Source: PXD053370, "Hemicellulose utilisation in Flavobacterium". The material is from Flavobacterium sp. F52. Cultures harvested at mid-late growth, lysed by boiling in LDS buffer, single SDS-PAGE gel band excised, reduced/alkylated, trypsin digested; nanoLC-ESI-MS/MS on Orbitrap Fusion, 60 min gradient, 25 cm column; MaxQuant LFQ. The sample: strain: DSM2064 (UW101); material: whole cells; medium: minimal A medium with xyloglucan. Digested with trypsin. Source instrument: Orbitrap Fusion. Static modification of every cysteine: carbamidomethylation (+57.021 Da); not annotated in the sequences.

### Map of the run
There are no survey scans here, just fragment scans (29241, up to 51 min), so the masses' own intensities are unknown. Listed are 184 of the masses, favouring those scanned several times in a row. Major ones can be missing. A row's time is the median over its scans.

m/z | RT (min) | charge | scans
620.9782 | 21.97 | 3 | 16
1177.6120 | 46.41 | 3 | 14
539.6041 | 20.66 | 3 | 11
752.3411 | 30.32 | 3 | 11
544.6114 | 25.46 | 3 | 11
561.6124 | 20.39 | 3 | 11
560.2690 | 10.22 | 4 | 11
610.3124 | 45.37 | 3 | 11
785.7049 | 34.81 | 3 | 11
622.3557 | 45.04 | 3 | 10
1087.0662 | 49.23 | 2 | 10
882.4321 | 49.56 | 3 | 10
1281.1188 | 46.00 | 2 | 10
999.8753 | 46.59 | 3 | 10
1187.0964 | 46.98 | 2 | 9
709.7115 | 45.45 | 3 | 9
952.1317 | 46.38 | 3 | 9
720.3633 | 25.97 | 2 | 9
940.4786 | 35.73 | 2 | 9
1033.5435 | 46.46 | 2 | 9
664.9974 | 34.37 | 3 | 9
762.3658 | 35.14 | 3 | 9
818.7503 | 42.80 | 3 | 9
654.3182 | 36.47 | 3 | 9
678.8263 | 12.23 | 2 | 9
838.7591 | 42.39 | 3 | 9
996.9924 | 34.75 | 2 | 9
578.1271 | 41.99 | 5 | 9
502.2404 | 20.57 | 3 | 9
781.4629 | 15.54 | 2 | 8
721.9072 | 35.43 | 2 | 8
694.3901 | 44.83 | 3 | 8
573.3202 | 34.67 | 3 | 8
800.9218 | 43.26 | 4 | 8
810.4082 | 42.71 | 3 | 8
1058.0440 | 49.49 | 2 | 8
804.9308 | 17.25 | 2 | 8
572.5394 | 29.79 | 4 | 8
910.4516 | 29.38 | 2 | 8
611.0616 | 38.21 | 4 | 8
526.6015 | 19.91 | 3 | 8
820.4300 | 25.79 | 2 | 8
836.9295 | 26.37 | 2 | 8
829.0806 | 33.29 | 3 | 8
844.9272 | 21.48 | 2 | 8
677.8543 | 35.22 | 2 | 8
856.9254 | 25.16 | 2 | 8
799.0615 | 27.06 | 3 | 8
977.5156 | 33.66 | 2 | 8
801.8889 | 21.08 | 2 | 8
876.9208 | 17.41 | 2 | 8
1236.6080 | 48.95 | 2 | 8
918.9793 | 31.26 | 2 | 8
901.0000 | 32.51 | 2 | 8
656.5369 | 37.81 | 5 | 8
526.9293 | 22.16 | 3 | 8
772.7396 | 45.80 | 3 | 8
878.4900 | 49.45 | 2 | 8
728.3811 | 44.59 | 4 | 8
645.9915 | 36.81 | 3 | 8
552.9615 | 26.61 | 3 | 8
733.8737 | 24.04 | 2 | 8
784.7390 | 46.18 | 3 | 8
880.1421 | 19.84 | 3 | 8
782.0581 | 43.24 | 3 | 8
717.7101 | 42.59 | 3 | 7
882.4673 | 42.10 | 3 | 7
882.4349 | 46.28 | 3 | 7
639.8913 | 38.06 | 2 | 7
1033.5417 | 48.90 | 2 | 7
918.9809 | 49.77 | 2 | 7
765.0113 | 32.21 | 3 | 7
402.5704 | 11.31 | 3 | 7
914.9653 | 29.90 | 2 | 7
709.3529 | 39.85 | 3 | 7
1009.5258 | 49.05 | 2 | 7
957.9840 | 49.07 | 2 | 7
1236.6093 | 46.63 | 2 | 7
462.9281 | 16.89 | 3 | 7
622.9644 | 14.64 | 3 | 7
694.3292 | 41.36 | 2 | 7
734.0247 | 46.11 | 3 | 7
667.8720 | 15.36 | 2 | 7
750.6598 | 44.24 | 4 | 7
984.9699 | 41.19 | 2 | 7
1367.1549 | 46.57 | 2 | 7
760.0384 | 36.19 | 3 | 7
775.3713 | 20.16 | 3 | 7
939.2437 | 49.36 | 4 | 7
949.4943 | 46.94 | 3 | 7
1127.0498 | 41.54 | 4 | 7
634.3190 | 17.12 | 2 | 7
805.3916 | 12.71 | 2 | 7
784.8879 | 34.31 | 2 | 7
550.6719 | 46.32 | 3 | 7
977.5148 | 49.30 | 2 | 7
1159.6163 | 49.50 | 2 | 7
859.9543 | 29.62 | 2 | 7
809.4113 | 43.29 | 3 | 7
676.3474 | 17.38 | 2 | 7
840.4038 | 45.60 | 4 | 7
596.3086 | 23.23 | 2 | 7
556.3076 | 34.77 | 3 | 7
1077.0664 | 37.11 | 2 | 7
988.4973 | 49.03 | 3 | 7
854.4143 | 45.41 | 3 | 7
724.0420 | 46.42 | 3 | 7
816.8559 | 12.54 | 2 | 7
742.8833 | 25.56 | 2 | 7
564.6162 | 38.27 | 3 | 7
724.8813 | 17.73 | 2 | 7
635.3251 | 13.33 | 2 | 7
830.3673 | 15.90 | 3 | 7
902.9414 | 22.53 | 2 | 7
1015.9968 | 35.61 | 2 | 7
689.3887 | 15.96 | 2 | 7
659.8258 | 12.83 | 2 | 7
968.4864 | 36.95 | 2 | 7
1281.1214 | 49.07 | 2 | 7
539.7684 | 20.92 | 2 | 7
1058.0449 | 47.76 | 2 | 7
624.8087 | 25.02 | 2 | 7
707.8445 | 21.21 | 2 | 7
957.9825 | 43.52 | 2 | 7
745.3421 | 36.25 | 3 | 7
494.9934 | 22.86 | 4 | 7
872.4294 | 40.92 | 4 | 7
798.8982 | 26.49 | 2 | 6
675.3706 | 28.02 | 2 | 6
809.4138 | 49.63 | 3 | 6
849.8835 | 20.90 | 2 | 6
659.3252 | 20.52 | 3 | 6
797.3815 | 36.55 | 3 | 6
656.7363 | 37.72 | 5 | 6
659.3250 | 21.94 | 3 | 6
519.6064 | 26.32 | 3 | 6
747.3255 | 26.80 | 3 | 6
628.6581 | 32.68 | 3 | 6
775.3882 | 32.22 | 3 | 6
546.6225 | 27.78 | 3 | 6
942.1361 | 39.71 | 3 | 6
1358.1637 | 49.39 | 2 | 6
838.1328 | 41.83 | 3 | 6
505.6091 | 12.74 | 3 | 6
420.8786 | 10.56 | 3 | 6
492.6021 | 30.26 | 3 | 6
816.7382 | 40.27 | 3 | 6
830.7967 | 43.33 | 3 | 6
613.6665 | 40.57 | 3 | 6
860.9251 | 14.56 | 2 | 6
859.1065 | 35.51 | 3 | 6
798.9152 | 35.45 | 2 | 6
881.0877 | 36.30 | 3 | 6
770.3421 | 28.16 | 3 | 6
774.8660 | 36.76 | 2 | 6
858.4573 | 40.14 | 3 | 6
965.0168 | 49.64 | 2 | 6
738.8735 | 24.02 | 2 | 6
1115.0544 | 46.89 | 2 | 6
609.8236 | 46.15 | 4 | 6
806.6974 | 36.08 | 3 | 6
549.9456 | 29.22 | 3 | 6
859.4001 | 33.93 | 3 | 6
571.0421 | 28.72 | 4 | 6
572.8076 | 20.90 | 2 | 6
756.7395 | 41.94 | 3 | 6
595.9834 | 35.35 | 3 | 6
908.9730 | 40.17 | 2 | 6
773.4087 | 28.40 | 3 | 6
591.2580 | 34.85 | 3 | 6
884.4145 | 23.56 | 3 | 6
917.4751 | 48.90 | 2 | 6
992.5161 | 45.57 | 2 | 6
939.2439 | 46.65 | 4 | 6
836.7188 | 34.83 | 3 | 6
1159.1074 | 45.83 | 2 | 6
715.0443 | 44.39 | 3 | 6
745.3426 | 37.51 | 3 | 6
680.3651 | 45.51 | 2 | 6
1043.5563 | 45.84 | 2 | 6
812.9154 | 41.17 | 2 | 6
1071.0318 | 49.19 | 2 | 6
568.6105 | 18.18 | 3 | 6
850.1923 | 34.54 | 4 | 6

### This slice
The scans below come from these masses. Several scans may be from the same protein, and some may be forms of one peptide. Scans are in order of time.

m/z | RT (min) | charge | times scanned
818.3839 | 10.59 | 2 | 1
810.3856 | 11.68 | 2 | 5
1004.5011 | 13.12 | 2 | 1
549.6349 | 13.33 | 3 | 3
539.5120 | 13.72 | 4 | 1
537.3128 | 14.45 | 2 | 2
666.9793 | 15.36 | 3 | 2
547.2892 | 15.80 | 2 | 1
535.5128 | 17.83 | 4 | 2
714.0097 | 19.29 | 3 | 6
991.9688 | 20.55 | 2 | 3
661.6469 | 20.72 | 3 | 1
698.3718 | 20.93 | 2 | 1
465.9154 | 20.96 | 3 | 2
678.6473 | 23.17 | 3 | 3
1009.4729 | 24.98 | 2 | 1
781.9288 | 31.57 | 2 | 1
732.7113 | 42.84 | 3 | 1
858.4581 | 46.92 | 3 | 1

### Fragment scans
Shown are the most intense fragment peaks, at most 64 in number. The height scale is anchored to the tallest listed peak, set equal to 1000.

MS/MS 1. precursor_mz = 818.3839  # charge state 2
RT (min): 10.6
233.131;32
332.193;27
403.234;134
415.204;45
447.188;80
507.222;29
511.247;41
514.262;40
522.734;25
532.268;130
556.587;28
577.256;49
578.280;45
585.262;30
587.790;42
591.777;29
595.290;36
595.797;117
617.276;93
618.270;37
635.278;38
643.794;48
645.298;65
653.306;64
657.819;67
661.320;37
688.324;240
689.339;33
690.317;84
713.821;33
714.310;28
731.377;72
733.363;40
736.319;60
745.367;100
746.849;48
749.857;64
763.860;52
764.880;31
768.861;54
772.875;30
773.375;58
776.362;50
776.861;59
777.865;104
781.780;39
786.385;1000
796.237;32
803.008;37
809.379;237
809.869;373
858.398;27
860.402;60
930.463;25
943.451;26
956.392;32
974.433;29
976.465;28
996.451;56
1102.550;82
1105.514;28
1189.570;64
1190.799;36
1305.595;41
Best hit: M(+15.99)IADSKNEAQEAGQK, 99%
From: ATP synthase subunit b (atpF, A0A444W1Z7, Flavobacterium anhuiense)
Explained peaks: 786.385 p-CH4SO²⁺, 809.869 p-NH3²⁺, 688.324 y13²⁺, 809.379 p-H2O²⁺, 403.234 y4, 532.268 y5, 617.276 b11²⁺, 1102.550 y10, 447.188 b4, 731.377 y7, 645.298 b6-NH3, 1189.570 y11, 736.319 b14-H2O²⁺, 860.402 y8, 776.362 b7, 643.794 b12-H2O²⁺, 514.262 y5-H2O, 595.290 y11²⁺, 233.131 a2, 332.193 y3

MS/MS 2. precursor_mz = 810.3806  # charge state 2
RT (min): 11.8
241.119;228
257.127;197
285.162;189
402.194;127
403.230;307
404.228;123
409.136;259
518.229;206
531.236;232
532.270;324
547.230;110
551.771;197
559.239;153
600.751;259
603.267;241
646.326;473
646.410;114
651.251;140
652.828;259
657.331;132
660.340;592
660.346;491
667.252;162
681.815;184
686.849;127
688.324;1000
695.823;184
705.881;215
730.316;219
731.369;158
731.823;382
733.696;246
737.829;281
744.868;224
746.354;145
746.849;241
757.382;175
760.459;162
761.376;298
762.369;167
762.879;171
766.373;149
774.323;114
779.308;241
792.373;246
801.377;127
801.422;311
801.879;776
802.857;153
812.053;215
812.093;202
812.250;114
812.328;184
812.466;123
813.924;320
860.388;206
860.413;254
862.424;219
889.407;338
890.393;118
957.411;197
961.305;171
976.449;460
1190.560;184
Relative to scan 1, this peptide measures about 16.01 Da lighter. Recurring here: that scan's y4, y5, y7, y8 and y13²⁺.
Best hit: MIADSKNEAQEAGQK, 90%
From: ATP synthase subunit b (atpF, A0A444W1Z7, Flavobacterium anhuiense)
Explained peaks: 688.324 y13²⁺, 801.879 p-NH3²⁺, 660.340 y6, 646.326 b6, 889.407 b8, 532.270 y5, 403.230 y4, 860.413 y8, 744.868 y14²⁺, 518.229 b5, 551.771 y10²⁺, 731.369 y7, 801.377 p-H2O²⁺

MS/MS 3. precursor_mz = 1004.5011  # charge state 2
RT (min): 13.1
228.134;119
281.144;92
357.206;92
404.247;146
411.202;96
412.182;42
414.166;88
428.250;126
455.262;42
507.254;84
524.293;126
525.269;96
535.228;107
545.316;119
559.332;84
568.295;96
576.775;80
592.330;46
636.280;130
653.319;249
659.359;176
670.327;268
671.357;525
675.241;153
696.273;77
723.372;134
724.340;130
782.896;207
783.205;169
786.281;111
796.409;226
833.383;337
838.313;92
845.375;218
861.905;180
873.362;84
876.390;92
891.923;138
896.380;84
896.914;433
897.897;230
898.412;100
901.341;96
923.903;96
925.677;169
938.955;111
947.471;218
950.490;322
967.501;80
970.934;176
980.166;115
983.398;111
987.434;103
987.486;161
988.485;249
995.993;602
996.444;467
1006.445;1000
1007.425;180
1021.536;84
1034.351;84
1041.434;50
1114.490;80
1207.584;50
Best hit: NLSNLQPAEGSTHNQNKR, 90%
From: Large ribosomal subunit protein uL15 (rplO, A0A1G5J7W1, Flavobacterium anhuiense)
Explained peaks: 995.993 p-NH3²⁺, 653.319 b6-NH3, 796.409 y6, 947.471 y17²⁺, 659.359 y5, 428.250 int. LSNL, 524.293 b5-H2O, 228.134 b2, 545.316 y4, 938.955 y17-NH3²⁺, 411.202 b4-H2O, 525.269 b5-NH3, 576.775 y10-H2O²⁺, 967.501 b9, 412.182 b4-NH3

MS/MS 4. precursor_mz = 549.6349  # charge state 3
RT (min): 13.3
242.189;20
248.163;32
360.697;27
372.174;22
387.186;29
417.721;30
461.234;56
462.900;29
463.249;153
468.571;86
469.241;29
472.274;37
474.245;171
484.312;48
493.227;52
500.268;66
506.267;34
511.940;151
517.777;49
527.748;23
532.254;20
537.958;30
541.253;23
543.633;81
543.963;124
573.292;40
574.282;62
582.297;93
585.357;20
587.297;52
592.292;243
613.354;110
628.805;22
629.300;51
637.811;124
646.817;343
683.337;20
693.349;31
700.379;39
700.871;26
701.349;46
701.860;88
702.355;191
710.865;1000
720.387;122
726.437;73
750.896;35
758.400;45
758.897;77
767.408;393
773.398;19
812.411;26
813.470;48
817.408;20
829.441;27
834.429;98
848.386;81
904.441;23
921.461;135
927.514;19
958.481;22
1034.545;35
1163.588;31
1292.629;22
Best hit: LLKEELSNKESQTK, 99%
From: ATP synthase subunit b (atpF, A0A444W1Z7, Flavobacterium anhuiense)
Explained peaks: 710.865 y12²⁺, 767.408 y13²⁺, 646.817 y11²⁺, 592.292 y5, 702.355 y12-NH3²⁺, 474.245 y12³⁺, 463.249 y4, 511.940 y13³⁺, 921.461 y8, 543.963 p-NH3³⁺, 637.811 y11-H2O²⁺, 720.387 y6, 613.354 b5, 834.429 y7, 582.297 y10²⁺, 701.860 y12-H2O²⁺, 543.633 p-H2O³⁺, 758.897 y13-NH3²⁺, 726.437 b6, 500.268 int. LKEE, 574.282 y5-H2O, 461.234 y8²⁺, 517.777 y9²⁺, 813.470 b7, 484.312 b4, 758.400 y13-H2O²⁺, 573.292 y10-H2O²⁺, 700.379 b12²⁺, 750.896 b13²⁺, 1034.545 y9, 248.163 y2, 1163.588 y10, 417.721 y7²⁺, 387.186 int. KEE, 360.697 y6²⁺, 904.441 y8-NH3, 372.174 int. EEL, 1292.629 y11, 817.408 y7-NH3, 585.357 a5, 927.514 b8

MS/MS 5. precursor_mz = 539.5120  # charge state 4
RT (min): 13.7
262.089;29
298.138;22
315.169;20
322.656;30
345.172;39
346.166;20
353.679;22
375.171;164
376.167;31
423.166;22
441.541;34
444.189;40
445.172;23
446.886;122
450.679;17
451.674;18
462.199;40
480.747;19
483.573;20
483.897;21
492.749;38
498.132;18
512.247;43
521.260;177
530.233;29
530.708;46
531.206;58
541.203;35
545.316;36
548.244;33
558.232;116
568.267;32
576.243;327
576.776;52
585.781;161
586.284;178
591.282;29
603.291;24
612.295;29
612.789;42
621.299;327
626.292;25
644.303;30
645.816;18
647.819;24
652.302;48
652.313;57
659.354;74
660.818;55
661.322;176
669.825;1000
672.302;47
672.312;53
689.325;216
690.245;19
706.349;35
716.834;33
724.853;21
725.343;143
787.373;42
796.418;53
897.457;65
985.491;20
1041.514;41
Against scan 3, this peptide measures about 147.03 Da heavier. Recurring here: scan 3's y4, y5 and y6. Moved by the same mass: scan 3's b2 to 375.171 (b3 here).
Best hit: M(+15.99)NLSNLQPAEGSTHNQNKR, 99%
From: Large ribosomal subunit protein uL15 (rplO, A0A1G5J7W1, Flavobacterium anhuiense)
Explained peaks: 669.825 y12²⁺, 621.299 y11²⁺, 576.243 b5, 689.325 b6, 586.284 y10²⁺ iso1, 521.260 y9²⁺, 375.171 b3, 585.781 y10²⁺, 725.343 y13-NH3²⁺, 446.886 y12³⁺, 558.232 b5-H2O, 659.354 y5, 897.457 y7, 660.818 y12-H2O²⁺, 796.418 y6, 576.776 y10-H2O²⁺, 672.302 b6-NH3, 512.247 b5-CH4SO, 612.789 y11-NH3²⁺, 1041.514 y9, 444.189 b4-H2O, 462.199 b4, 492.749 y8²⁺, 545.316 y4, 548.244 a5, 612.295 y11-H2O²⁺, 445.172 b4-NH3, 298.138 int. PAE, 724.853 y13-H2O²⁺

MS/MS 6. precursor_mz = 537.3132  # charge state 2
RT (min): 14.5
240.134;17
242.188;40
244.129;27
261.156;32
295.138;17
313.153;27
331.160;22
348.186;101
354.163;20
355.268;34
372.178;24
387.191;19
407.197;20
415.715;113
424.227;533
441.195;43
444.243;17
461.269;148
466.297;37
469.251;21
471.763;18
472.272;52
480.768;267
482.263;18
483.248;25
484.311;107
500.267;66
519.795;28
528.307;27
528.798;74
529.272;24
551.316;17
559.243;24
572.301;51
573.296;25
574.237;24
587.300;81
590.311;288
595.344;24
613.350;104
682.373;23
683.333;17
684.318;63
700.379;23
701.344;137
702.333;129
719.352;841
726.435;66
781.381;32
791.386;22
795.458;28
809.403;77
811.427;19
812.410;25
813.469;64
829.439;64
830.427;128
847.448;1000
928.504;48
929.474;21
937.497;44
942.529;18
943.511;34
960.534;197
Compared with scan 4, this peptide measures about 573.27 Da lighter. The peaks in common include scan 4's b4, b5, b6 and b7. Moved by the same mass: that scan's y7 to 261.156 (y2 here), y8 to 348.186 (y3 here), y9 to 461.269 (y4 here), y10 to 590.311 (y5 here), y11 to 719.352 (y6 here).
Best hit: LLKEELSNK, 99%
From: ATP synthase subunit b (atpF, A0A444W1Z7, Flavobacterium anhuiense)
Explained peaks: 847.448 y7, 719.352 y6, 424.227 y7²⁺, 590.311 y5, 480.768 y8²⁺, 960.534 y8, 461.269 y4, 701.344 y6-H2O, 702.333 y6-NH3, 830.427 y7-NH3, 415.715 y7-NH3²⁺, 484.311 b4, 613.350 b5, 348.186 y3, 528.798 p-NH3²⁺, 726.435 b6, 500.267 int. LKEE, 813.469 b7, 829.439 y7-H2O, 572.301 y5-H2O, 466.297 b4-H2O, 943.511 y8-NH3, 355.268 b3, 261.156 y2, 795.458 b7-H2O, 528.307 p-H2O²⁺, 244.129 y2-NH3, 595.344 b5-H2O, 372.178 int. EEL, 331.160 y3-NH3, 354.163 int. EEL-H2O, 942.529 y8-H2O, 471.763 y8-H2O²⁺, 444.243 y4-NH3

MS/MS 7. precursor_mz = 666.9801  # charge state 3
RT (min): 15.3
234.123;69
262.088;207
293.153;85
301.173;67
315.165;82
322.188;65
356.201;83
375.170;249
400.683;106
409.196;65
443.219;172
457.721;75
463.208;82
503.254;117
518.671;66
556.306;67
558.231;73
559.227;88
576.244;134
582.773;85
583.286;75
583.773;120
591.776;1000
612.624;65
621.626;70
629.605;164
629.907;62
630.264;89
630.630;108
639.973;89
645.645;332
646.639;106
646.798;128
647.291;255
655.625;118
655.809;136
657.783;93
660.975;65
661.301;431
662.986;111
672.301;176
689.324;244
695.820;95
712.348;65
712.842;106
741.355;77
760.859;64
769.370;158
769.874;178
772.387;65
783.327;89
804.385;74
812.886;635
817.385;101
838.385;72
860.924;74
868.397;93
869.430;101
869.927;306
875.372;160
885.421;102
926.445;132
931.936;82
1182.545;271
Relative to scan 5, this peptide measures about 156.10 Da lighter. Recurring here: scan 5's b3, b5 and b6. Moved by the same mass, divided by the ion's charge: scan 5's y5 to 503.254 (y4 here), y7 to 741.355 (y6 here), y9 to 885.421 (y8 here), y9²⁺ to 443.219 (y8²⁺ here), y12²⁺ to 591.776 (y11²⁺ here).
Best hit: M(+15.99)NLSNLQPAEGSTHNQNK, 99%
From: Large ribosomal subunit protein uL15 (rplO, A0A1G5J7W1, Flavobacterium anhuiense)
Explained peaks: 591.776 y11²⁺, 812.886 y15²⁺, 661.301 p-NH3³⁺, 645.645 p-CH4SO³⁺, 1182.545 y11, 647.291 y12-NH3²⁺, 375.170 b3, 689.324 b6, 262.088 b2, 769.874 y14²⁺ iso1, 672.301 b6-NH3, 443.219 y8²⁺, 769.370 y14²⁺, 655.809 y12²⁺, 576.244 b5, 926.445 y17²⁺, 646.798 y12-H2O²⁺, 503.254 y4, 885.421 y8, 817.385 b7, 869.430 y16²⁺, 868.397 y8-NH3, 559.227 b5-NH3, 582.773 y11-H2O²⁺, 315.165 int. NLS, 741.355 y6, 804.385 y15-NH3²⁺, 860.924 y16-NH3²⁺, 558.231 b5-H2O, 660.975 p-H2O³⁺, 712.348 y13²⁺, 760.859 y14-NH3²⁺

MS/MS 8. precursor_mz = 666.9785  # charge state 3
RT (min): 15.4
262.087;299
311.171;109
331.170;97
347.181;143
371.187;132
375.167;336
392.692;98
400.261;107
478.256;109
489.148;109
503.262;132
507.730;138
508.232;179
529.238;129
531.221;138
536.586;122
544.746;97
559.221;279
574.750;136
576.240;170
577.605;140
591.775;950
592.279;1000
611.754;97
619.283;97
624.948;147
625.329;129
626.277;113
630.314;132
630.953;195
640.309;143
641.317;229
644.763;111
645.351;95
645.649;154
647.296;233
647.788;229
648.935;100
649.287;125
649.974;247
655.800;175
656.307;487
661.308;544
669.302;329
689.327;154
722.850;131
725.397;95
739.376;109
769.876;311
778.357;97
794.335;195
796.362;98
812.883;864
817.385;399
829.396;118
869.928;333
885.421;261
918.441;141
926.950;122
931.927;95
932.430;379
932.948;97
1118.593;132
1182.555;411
Same precursor as scan 7 and at about the same time. Recurring here: scan 7's b6, b7, y4, y8, y11, y11²⁺, y12²⁺ and y15²⁺.
Best hit: M(+15.99)NLSNLQPAEGSTHNQNK, 99%
From: Large ribosomal subunit protein uL15 (rplO, A0A1G5J7W1, Flavobacterium anhuiense)
Explained peaks: 592.279 y11²⁺ iso1, 591.775 y11²⁺, 812.883 y15²⁺, 661.308 p-NH3³⁺, 1182.555 y11, 817.385 b7, 375.167 b3, 262.087 b2, 559.221 b5-NH3, 885.421 y8, 647.296 y12-NH3²⁺, 655.800 y12²⁺, 576.240 b5, 645.649 p-CH4SO³⁺, 689.327 b6, 347.181 a3, 640.309 y5, 507.730 y9²⁺, 371.187 y6²⁺, 503.262 y4, 625.329 b6-CH4SO, 311.171 b3-CH4SO

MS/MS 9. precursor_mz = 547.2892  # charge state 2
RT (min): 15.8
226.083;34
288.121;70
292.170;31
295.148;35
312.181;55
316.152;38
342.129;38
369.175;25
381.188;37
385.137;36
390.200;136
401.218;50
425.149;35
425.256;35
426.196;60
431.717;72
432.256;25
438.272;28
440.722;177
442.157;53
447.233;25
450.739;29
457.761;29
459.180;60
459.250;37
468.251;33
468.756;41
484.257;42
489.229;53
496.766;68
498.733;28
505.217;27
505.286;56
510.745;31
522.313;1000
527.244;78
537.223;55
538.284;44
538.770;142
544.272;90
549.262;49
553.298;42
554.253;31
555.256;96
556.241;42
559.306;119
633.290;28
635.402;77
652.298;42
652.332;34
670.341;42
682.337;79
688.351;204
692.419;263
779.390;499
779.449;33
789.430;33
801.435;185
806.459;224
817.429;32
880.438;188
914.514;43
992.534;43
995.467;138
Best hit: TGENGLPIHR, 99%
Explained peaks: 522.313 y4, 692.419 y6, 806.459 y7, 538.770 p-NH3²⁺, 635.402 y5, 288.121 b3, 496.766 y9²⁺, 459.180 b5, 505.286 y4-NH3, 312.181 y2, 442.157 b5-NH3, 538.284 p-H2O²⁺, 992.534 y9, 652.298 b7-NH3, 459.250 y8-H2O²⁺, 385.137 b4-NH3, 295.148 y2-NH3, 425.256 y3, 789.430 y7-NH3, 468.251 y8²⁺, 554.253 b6-H2O

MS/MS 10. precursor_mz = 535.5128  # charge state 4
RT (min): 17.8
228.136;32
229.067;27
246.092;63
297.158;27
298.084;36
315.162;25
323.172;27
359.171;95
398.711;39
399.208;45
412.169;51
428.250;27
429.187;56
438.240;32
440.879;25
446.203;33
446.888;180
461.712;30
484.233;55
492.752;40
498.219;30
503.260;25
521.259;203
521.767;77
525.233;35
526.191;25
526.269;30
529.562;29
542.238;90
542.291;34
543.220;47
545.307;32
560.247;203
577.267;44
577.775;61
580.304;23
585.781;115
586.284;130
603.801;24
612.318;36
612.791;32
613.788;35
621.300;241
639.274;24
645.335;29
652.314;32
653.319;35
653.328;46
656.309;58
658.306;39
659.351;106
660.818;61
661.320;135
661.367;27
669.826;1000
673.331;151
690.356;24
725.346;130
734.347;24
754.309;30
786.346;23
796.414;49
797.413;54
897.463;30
Against scan 5, the neutral mass is about 16.00 Da lighter. The peaks in common include that scan's y6, y7, y8²⁺, y9²⁺, y10²⁺, y11²⁺, y12²⁺ and y12³⁺. Shifted by that mass: scan 5's b3 to 359.171, b4 to 446.203, b5 to 560.247, b6 to 673.331.
Best hit: MNLSNLQPAEGSTHNQNKR, 99%
From: Large ribosomal subunit protein uL15 (rplO, A0A1G5J7W1, Flavobacterium anhuiense)
Explained peaks: 669.826 y12²⁺, 621.300 y11²⁺, 560.247 b5, 521.259 y9²⁺, 446.888 y12³⁺, 673.331 b6, 661.320 y12-NH3²⁺, 586.284 y10²⁺ iso1, 725.346 y13-NH3²⁺, 585.781 y10²⁺, 659.351 y5, 359.171 b3, 542.238 b5-H2O, 246.092 b2, 660.818 y12-H2O²⁺, 656.309 b6-NH3, 484.233 y8-NH3²⁺, 796.414 y6, 543.220 b5-NH3, 577.267 y10-NH3²⁺, 492.752 y8²⁺, 398.711 y6²⁺, 446.203 b4, 545.307 y4, 612.791 y11-NH3²⁺, 228.136 int. NL, 897.463 y7, 645.335 a6, 229.067 b2-NH3, 428.250 int. LSNL, 315.162 int. NLS

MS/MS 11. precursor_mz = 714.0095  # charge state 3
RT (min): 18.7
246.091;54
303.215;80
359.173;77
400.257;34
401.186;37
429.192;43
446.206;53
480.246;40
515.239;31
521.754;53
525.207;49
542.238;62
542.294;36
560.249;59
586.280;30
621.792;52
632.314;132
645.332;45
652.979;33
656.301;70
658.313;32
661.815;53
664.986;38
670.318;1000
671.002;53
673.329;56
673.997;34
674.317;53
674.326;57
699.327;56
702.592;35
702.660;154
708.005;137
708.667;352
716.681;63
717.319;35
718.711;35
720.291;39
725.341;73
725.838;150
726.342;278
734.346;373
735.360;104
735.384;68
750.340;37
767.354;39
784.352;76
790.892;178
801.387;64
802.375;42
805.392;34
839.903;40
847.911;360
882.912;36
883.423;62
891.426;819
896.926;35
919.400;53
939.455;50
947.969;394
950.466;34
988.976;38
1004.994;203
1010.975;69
Against scan 10, the neutral mass is about 0.98 Da heavier. Shared peaks include scan 10's b2, b3, b4, b5 and b6. Shifted by that mass, divided by the ion's charge: that scan's y9²⁺ to 521.754, y10²⁺ to 586.280, y11²⁺ to 621.792, y12²⁺ to 670.318.
Best hit: MNLSNLQPAEGSTHNQN(+0.98)KR, 70%; MNLSNLQPAEGSTHN(+0.98)QNKR, 20%
Positional isomers that this scan does not fully resolve.
From: Large ribosomal subunit protein uL15 (rplO, A0A1G5J7W1, Flavobacterium anhuiense)
Explained peaks for the leading candidate: 670.318 y12²⁺, 891.426 y16²⁺, 947.969 y17²⁺, 734.346 y13²⁺, 847.911 y15²⁺, 1004.994 y18²⁺, 790.892 y14²⁺, 725.838 y13-NH3²⁺, 708.005 p-H2O³⁺, 632.314 y17³⁺, 303.215 y2, 359.173 b3, 784.352 b7-NH3, 725.341 y13-H2O²⁺, 656.301 b6-NH3, 801.387 b7, 542.238 b5-H2O, 560.249 b5, 673.329 b6, 246.091 b2, 521.754 y9²⁺, 661.815 y12-NH3²⁺, 446.206 b4, 919.400 b17²⁺, 621.792 y11²⁺, 939.455 y17-NH3²⁺, 645.332 a6, 882.912 y16-NH3²⁺, 586.280 y10²⁺

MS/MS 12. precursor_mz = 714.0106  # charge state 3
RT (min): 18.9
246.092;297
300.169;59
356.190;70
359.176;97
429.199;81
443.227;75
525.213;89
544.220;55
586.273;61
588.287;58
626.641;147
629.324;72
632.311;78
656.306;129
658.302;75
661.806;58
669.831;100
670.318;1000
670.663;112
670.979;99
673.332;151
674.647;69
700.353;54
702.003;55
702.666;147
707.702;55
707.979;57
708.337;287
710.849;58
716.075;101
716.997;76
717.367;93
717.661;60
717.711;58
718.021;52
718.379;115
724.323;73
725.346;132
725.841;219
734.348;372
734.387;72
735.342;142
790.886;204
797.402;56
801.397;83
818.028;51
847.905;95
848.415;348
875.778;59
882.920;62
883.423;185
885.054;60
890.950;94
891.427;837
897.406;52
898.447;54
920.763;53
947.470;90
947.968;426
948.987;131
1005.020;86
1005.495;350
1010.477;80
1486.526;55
Best hit: MNLSNLQPAEGSTHN(+0.98)QNKR, 45%; MNLSNLQPAEGSTHNQN(+0.98)KR, 35%; MNLSNLQPAEGSTHNQ(+0.98)NKR, 10%
Positional isomers that this scan does not fully resolve.
From: Large ribosomal subunit protein uL15 (rplO, A0A1G5J7W1, Flavobacterium anhuiense)
Explained peaks for the leading candidate: 670.318 y12²⁺, 891.427 y16²⁺, 947.968 y17²⁺, 734.348 y13²⁺, 246.092 b2, 708.337 p-NH3³⁺, 725.841 y13-NH3²⁺, 790.886 y14²⁺, 673.332 b6, 725.346 y13-H2O²⁺, 656.306 b6-NH3, 359.176 b3, 847.905 y15²⁺, 801.397 b7, 632.311 y17³⁺, 356.190 int. NLQ, 882.920 y16-NH3²⁺, 586.273 y10²⁺, 661.806 y12-NH3²⁺, 797.402 y6, 898.447 b8

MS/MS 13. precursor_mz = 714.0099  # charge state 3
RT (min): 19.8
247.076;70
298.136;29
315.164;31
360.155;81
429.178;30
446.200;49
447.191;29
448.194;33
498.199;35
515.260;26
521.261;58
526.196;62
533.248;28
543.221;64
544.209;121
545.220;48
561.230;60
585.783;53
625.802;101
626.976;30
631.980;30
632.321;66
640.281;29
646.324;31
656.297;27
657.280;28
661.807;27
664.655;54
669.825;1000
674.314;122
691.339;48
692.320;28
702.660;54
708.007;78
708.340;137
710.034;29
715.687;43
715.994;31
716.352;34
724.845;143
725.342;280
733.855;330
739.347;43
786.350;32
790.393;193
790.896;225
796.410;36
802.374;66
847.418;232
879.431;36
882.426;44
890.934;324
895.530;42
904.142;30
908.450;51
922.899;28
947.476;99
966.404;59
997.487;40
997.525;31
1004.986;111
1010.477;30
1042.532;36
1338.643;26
Relative to scan 10, this peptide measures about 0.99 Da heavier. The peaks in common include that scan's y6, y9²⁺, y10²⁺ and y12²⁺. Moved by the same mass: that scan's b2 to 247.076, b3 to 360.155, b4 to 447.191, b5 to 561.230, b6 to 674.314.
Best hit: MN(+0.98)LSNLQPAEGSTHNQNKR, 99%
From: Large ribosomal subunit protein uL15 (rplO, A0A1G5J7W1, Flavobacterium anhuiense)
Explained peaks: 669.825 y12²⁺, 733.855 y13²⁺, 890.934 y16²⁺, 725.342 y13-NH3²⁺, 847.418 y15²⁺, 790.896 y14²⁺ iso1, 790.393 y14²⁺, 724.845 y13-H2O²⁺, 708.340 p-NH3³⁺, 674.314 b6, 544.209 b5-NH3, 1004.986 y18²⁺, 947.476 y17²⁺, 360.155 b3, 708.007 p-H2O³⁺, 247.076 b2, 802.374 b7, 543.221 b5-H2O, 561.230 b5, 521.261 y9²⁺, 585.783 y10²⁺, 882.426 y16-NH3²⁺, 796.410 y6, 315.164 int. LSN, 646.324 a6, 429.178 b4-H2O, 298.136 int. PAE, 447.191 b4, 656.297 b6-H2O, 1338.643 y12

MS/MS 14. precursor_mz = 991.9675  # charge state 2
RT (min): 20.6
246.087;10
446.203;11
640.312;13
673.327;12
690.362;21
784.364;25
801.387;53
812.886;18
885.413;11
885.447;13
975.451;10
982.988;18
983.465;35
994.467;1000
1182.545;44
Against scan 8, the neutral mass is about 15.99 Da lighter. Recurring here: that scan's y5, y8, y11 and y15²⁺. Shifted by that mass: that scan's b2 to 246.087, b6 to 673.327, b7 to 801.387.
Best hit: MNLSNLQPAEGSTHNQNK, 90%
From: Large ribosomal subunit protein uL15 (rplO, A0A1G5J7W1, Flavobacterium anhuiense)
Explained peaks: 801.387 b7, 1182.545 y11, 983.465 p-NH3²⁺, 784.364 b7-NH3, 812.886 y15²⁺, 640.312 y5, 673.327 b6, 885.413 y8, 446.203 b4, 246.087 b2

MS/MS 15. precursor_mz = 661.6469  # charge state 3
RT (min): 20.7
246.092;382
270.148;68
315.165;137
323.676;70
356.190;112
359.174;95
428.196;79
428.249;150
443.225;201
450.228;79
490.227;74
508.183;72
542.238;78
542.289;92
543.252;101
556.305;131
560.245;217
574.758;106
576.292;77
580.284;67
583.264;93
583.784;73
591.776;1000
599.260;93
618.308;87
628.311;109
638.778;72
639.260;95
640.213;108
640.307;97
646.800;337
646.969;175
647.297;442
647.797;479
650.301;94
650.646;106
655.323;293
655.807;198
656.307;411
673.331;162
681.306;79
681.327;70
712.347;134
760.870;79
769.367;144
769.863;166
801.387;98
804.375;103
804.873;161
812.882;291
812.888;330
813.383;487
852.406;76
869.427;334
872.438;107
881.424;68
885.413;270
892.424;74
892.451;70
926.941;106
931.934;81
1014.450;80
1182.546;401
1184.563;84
Same neutral mass as scan 14, in a different charge state and at about the same time. The peaks in common include scan 14's b2, b6, b7, y5, y8, y11 and y15²⁺.
Best hit: MNLSNLQPAEGSTHNQNK, 99%
From: Large ribosomal subunit protein uL15 (rplO, A0A1G5J7W1, Flavobacterium anhuiense)
Explained peaks: 591.776 y11²⁺, 813.383 y15²⁺ iso1, 647.797 y12-NH3²⁺ iso1, 647.297 y12-NH3²⁺, 656.307 b6-NH3, 1182.546 y11, 246.092 b2, 646.800 y12-H2O²⁺, 869.427 y16²⁺, 812.888 y15²⁺, 655.323 b6-H2O, 885.413 y8, 560.245 b5, 443.225 int. SNLQ, 655.807 y12²⁺, 769.863 y14²⁺ iso1, 673.331 b6, 804.873 y15-NH3²⁺ iso1, 428.249 int. LSNL, 769.367 y14²⁺, 315.165 int. NLS, 712.347 y13²⁺, 356.190 int. NLQ, 804.375 y15-NH3²⁺, 543.252 y10²⁺, 801.387 b7, 640.307 y5, 359.174 b3, 583.264 y11-NH3²⁺, 1014.450 y9, 428.196 b4-H2O, 542.238 b5-H2O, 881.424 b8-NH3

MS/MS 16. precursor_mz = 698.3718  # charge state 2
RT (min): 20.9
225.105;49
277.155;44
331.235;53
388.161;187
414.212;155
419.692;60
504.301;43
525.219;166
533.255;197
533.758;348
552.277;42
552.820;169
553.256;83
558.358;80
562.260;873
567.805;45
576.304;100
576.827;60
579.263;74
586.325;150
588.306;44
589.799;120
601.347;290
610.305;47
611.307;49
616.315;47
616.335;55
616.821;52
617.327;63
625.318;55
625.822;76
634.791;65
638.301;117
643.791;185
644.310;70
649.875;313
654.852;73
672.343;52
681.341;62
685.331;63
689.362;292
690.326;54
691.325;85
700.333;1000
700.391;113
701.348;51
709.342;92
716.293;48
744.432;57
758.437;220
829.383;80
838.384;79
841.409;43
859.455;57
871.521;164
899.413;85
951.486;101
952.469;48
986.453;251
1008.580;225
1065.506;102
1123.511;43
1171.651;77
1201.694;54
Best hit: SHYHLAEINIAK, 99%
Explained peaks: 689.362 p-H2O²⁺, 1008.580 y9, 758.437 y7, 533.255 b9²⁺, 388.161 b3, 525.219 b4, 871.521 y8, 414.212 int. YHL, 586.325 y10²⁺, 589.799 b10²⁺, 638.301 b5, 1065.506 b9, 709.342 b6, 691.325 b6-H2O, 558.358 y5, 838.384 b7, 1171.651 y10, 625.822 b11²⁺ iso1, 654.852 y11²⁺, 617.327 b11-H2O²⁺ iso2, 681.341 a6, 419.692 b7²⁺, 625.318 b11²⁺, 331.235 y3, 616.821 b11-H2O²⁺ iso1, 610.305 a5, 616.315 b11-H2O²⁺

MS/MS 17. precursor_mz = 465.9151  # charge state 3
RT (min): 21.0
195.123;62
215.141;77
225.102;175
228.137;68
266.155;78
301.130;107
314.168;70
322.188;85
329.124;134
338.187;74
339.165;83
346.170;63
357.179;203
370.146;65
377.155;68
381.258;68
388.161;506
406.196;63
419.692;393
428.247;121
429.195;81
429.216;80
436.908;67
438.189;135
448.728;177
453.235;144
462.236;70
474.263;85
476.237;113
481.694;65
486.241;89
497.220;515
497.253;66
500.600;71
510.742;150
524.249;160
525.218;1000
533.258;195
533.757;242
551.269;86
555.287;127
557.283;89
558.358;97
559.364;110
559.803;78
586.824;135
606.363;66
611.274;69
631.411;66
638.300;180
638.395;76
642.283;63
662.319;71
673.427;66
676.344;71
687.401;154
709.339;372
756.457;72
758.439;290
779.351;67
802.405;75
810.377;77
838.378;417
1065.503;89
Same neutral mass as scan 16, at another charge and at about the same time. Shared peaks include that scan's b5, b6, b7, b7²⁺, b9, b9²⁺, y5 and y7.
Best hit: SHYHLAEINIAK, 99%
Explained peaks: 525.218 b4, 497.220 a4, 388.161 b3, 838.378 b7, 419.692 b7²⁺, 709.339 b6, 758.439 y7, 533.757 b9²⁺ iso1, 533.258 b9²⁺, 638.300 b5, 225.102 b2, 524.249 b9-H2O²⁺, 687.401 y6, 438.189 int. HYH, 428.247 y4-NH3, 476.237 b8²⁺, 301.130 int. HY, 558.358 y5, 1065.503 b9, 551.269 int. HYHL, 322.188 int. HLA, 314.168 int. LAE, 436.908 y11³⁺, 370.146 b3-H2O, 346.170 b6-H2O²⁺

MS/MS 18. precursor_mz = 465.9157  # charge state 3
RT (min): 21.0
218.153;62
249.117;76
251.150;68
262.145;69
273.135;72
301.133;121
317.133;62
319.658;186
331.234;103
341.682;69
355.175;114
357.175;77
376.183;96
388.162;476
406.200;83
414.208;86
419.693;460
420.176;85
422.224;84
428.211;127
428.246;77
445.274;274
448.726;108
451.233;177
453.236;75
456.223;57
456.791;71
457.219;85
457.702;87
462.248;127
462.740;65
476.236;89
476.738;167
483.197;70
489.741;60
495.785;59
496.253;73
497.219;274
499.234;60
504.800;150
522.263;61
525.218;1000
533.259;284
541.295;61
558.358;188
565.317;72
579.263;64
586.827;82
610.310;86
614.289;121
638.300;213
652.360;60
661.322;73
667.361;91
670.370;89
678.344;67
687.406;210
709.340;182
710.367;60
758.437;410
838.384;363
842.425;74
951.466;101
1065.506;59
Same precursor as scan 17 and at about the same time. Shared peaks include that scan's b7, b7²⁺, b8²⁺, b9, b9²⁺, y5, y6 and y7.
Best hit: SHYHLAEINIAK, 99%
Explained peaks: 525.218 b4, 388.162 b3, 419.693 b7²⁺, 758.437 y7, 838.384 b7, 533.259 b9²⁺, 445.274 y4, 638.300 b5, 687.406 y6, 558.358 y5, 319.658 b5²⁺, 709.340 b6, 504.800 y9²⁺, 428.211 int. AEIN, 355.175 b6²⁺, 331.234 y3, 951.466 b8, 476.236 b8²⁺, 670.370 y6-NH3, 610.310 a5, 357.175 int. EIN, 428.246 y4-NH3, 251.150 int. HL, 218.153 y2, 495.785 y9-H2O²⁺, 1065.506 b9

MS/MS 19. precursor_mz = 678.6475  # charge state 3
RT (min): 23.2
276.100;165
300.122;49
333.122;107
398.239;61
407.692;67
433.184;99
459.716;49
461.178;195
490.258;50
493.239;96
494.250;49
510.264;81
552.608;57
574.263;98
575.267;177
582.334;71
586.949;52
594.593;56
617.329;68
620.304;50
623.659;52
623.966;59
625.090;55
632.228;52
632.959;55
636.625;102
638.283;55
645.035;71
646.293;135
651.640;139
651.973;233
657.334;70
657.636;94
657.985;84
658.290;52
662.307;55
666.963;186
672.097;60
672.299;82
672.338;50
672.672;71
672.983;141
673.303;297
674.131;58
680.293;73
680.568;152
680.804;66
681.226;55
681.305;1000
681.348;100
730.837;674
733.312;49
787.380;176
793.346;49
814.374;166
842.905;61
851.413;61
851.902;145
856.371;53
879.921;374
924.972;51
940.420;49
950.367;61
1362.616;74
Best hit: M(+15.99)QGQIVPDSFTHGTSEQR, 90%
Explained peaks: 681.305 y12²⁺, 730.837 y13²⁺, 879.921 y16²⁺, 461.178 b4, 575.267 y10²⁺, 787.380 y14²⁺, 814.374 y7, 276.100 b2, 333.122 b3, 433.184 a4, 574.263 b5, 672.299 y12-H2O²⁺, 510.264 b5-CH4SO, 407.692 y7²⁺, 398.239 int. GQIV, 842.905 y15-NH3²⁺, 851.413 y15²⁺, 586.949 y16³⁺, 620.304 y5, 793.346 b15-NH3²⁺

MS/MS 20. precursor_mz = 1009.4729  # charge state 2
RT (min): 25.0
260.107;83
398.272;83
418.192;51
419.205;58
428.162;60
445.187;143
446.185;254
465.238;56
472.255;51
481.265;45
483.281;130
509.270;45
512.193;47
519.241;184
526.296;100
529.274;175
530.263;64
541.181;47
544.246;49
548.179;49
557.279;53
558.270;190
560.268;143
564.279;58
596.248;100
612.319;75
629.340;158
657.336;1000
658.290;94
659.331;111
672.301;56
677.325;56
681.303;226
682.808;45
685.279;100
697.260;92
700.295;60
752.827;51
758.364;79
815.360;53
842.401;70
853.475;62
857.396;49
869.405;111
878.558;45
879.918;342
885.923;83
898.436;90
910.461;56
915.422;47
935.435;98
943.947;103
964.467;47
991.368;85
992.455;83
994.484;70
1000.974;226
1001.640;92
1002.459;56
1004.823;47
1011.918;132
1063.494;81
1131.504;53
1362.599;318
Relative to scan 19, this peptide measures about 15.99 Da lighter. The peaks in common include scan 19's y12²⁺ and y16²⁺. Moved by the same mass: scan 19's b2 to 260.107, b4 to 445.187, b5 to 558.270.
Best hit: MQGQIVPDSFTHGTSEQR, 90%
Explained peaks: 657.336 b6, 879.918 y16²⁺, 446.185 int. TSEQ, 681.303 y12²⁺, 1000.974 p-NH3²⁺, 558.270 b5, 519.241 y4, 629.340 a6, 445.187 b4, 869.405 b8, 943.947 y17²⁺, 935.435 y17-NH3²⁺, 260.107 b2, 842.401 y15-H2O²⁺, 428.162 b4-NH3, 672.301 y12-H2O²⁺, 677.325 y6, 1131.504 y10-H2O, 915.422 y8

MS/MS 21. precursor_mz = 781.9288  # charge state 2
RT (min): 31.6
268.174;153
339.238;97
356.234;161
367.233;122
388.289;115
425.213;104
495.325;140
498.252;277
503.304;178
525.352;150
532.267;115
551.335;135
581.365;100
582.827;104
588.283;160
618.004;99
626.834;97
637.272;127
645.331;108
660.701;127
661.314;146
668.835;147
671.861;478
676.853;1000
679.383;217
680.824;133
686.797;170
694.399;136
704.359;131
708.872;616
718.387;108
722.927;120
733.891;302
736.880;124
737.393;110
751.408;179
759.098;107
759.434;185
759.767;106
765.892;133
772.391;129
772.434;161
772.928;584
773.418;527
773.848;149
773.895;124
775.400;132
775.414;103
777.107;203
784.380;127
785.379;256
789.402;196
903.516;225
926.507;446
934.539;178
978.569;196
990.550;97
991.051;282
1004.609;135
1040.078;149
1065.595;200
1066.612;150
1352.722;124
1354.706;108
Best hit: not identified

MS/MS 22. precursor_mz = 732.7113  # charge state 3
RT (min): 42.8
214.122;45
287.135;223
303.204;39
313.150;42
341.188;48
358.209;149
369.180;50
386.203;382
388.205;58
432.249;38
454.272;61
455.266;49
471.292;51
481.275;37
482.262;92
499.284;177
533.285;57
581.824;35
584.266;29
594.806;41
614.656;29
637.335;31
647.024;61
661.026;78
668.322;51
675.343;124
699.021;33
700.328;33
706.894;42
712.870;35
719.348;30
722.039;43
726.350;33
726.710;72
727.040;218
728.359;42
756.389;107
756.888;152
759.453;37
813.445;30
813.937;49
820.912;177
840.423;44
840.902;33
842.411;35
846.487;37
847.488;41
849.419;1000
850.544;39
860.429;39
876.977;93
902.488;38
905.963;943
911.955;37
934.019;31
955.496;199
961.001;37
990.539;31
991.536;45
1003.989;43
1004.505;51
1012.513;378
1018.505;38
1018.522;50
Best hit: TANVLGESFDFINKIDEVGK, 99%
Explained peaks: 849.419 y15²⁺, 905.963 y16²⁺, 386.203 b4, 1012.513 y18²⁺, 287.135 b3, 727.040 p-NH3³⁺, 955.496 y17²⁺, 499.284 b5, 820.912 y14²⁺, 756.888 y13²⁺ iso1, 358.209 a4, 675.343 y18³⁺, 756.389 y13²⁺, 482.262 b5-NH3, 726.710 p-H2O³⁺, 471.292 a5, 668.322 b7-NH3, 369.180 b4-NH3, 840.423 y15-H2O²⁺, 1003.989 y18-NH3²⁺, 303.204 y3, 432.249 y4, 902.488 y8, 481.275 b5-H2O, 581.824 y10²⁺, 712.870 y12²⁺, 840.902 y15-NH3²⁺, 637.335 y17³⁺

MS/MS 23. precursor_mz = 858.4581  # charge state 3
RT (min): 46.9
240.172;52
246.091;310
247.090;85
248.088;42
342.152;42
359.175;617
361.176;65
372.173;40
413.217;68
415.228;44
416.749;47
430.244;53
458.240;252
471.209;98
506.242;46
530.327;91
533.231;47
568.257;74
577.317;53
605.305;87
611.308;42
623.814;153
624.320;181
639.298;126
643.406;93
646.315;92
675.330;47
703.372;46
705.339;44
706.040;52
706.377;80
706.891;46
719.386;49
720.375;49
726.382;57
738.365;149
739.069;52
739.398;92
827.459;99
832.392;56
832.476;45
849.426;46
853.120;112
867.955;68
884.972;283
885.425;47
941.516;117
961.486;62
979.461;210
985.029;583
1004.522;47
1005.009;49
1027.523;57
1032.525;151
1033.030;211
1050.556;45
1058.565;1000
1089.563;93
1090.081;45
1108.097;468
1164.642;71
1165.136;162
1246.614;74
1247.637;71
Best hit: MNIVFSLDQIQEAAEQIIASKPK, 90%
Explained peaks: 1058.565 y19²⁺, 359.175 b3, 985.029 y18²⁺, 1108.097 y20²⁺, 246.091 b2, 884.972 y16²⁺, 458.240 b4, 1165.136 y21²⁺ iso1, 941.516 y17²⁺, 827.459 y15²⁺, 643.406 y6, 739.398 y20³⁺ iso1, 530.327 y5, 605.305 b5, 1164.642 y21²⁺, 430.244 a4, 577.317 a5, 739.069 y20³⁺, 706.891 y13²⁺, 342.152 b3-NH3

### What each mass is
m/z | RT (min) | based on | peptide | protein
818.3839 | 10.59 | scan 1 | M(+15.99)IADSKNEAQEAGQK | atpF
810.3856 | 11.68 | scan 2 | MIADSKNEAQEAGQK | atpF
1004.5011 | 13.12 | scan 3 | NLSNLQPAEGSTHNQNKR | rplO
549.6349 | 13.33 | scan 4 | LLKEELSNKESQTK | atpF
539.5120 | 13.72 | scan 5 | M(+15.99)NLSNLQPAEGSTHNQNKR | rplO
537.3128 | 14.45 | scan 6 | LLKEELSNK | atpF
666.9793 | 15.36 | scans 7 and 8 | M(+15.99)NLSNLQPAEGSTHNQNK | rplO
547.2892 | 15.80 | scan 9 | TGENGLPIHR | -
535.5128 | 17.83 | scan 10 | MNLSNLQPAEGSTHNQNKR | rplO
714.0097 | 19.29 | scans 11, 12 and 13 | MN(+0.98)LSNLQPAEGSTHNQNKR | rplO
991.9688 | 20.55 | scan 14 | MNLSNLQPAEGSTHNQNK | rplO
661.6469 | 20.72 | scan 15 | MNLSNLQPAEGSTHNQNK | rplO
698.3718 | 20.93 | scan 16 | SHYHLAEINIAK | -
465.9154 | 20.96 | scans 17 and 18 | SHYHLAEINIAK | -
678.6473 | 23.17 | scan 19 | M(+15.99)QGQIVPDSFTHGTSEQR | -
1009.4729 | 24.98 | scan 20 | MQGQIVPDSFTHGTSEQR | -
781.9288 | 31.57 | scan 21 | unlabelled | -
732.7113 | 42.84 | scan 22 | TANVLGESFDFINKIDEVGK | -
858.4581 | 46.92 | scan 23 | MNIVFSLDQIQEAAEQIIASKPK | -

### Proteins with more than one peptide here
- Scans 1, 2, 4 and 6: 3 peptides of ATP synthase subunit b (atpF, A0A444W1Z7, Flavobacterium anhuiense). These scans cover residues 92-106 and 141-154 of its 166 residues.
- Scans 3, 5, 7, 8, 10, 11, 12, 13, 14 and 15: 3 peptides of Large ribosomal subunit protein uL15 (rplO, A0A1G5J7W1, Flavobacterium anhuiense). These scans cover residues 1-19 of its 150 residues.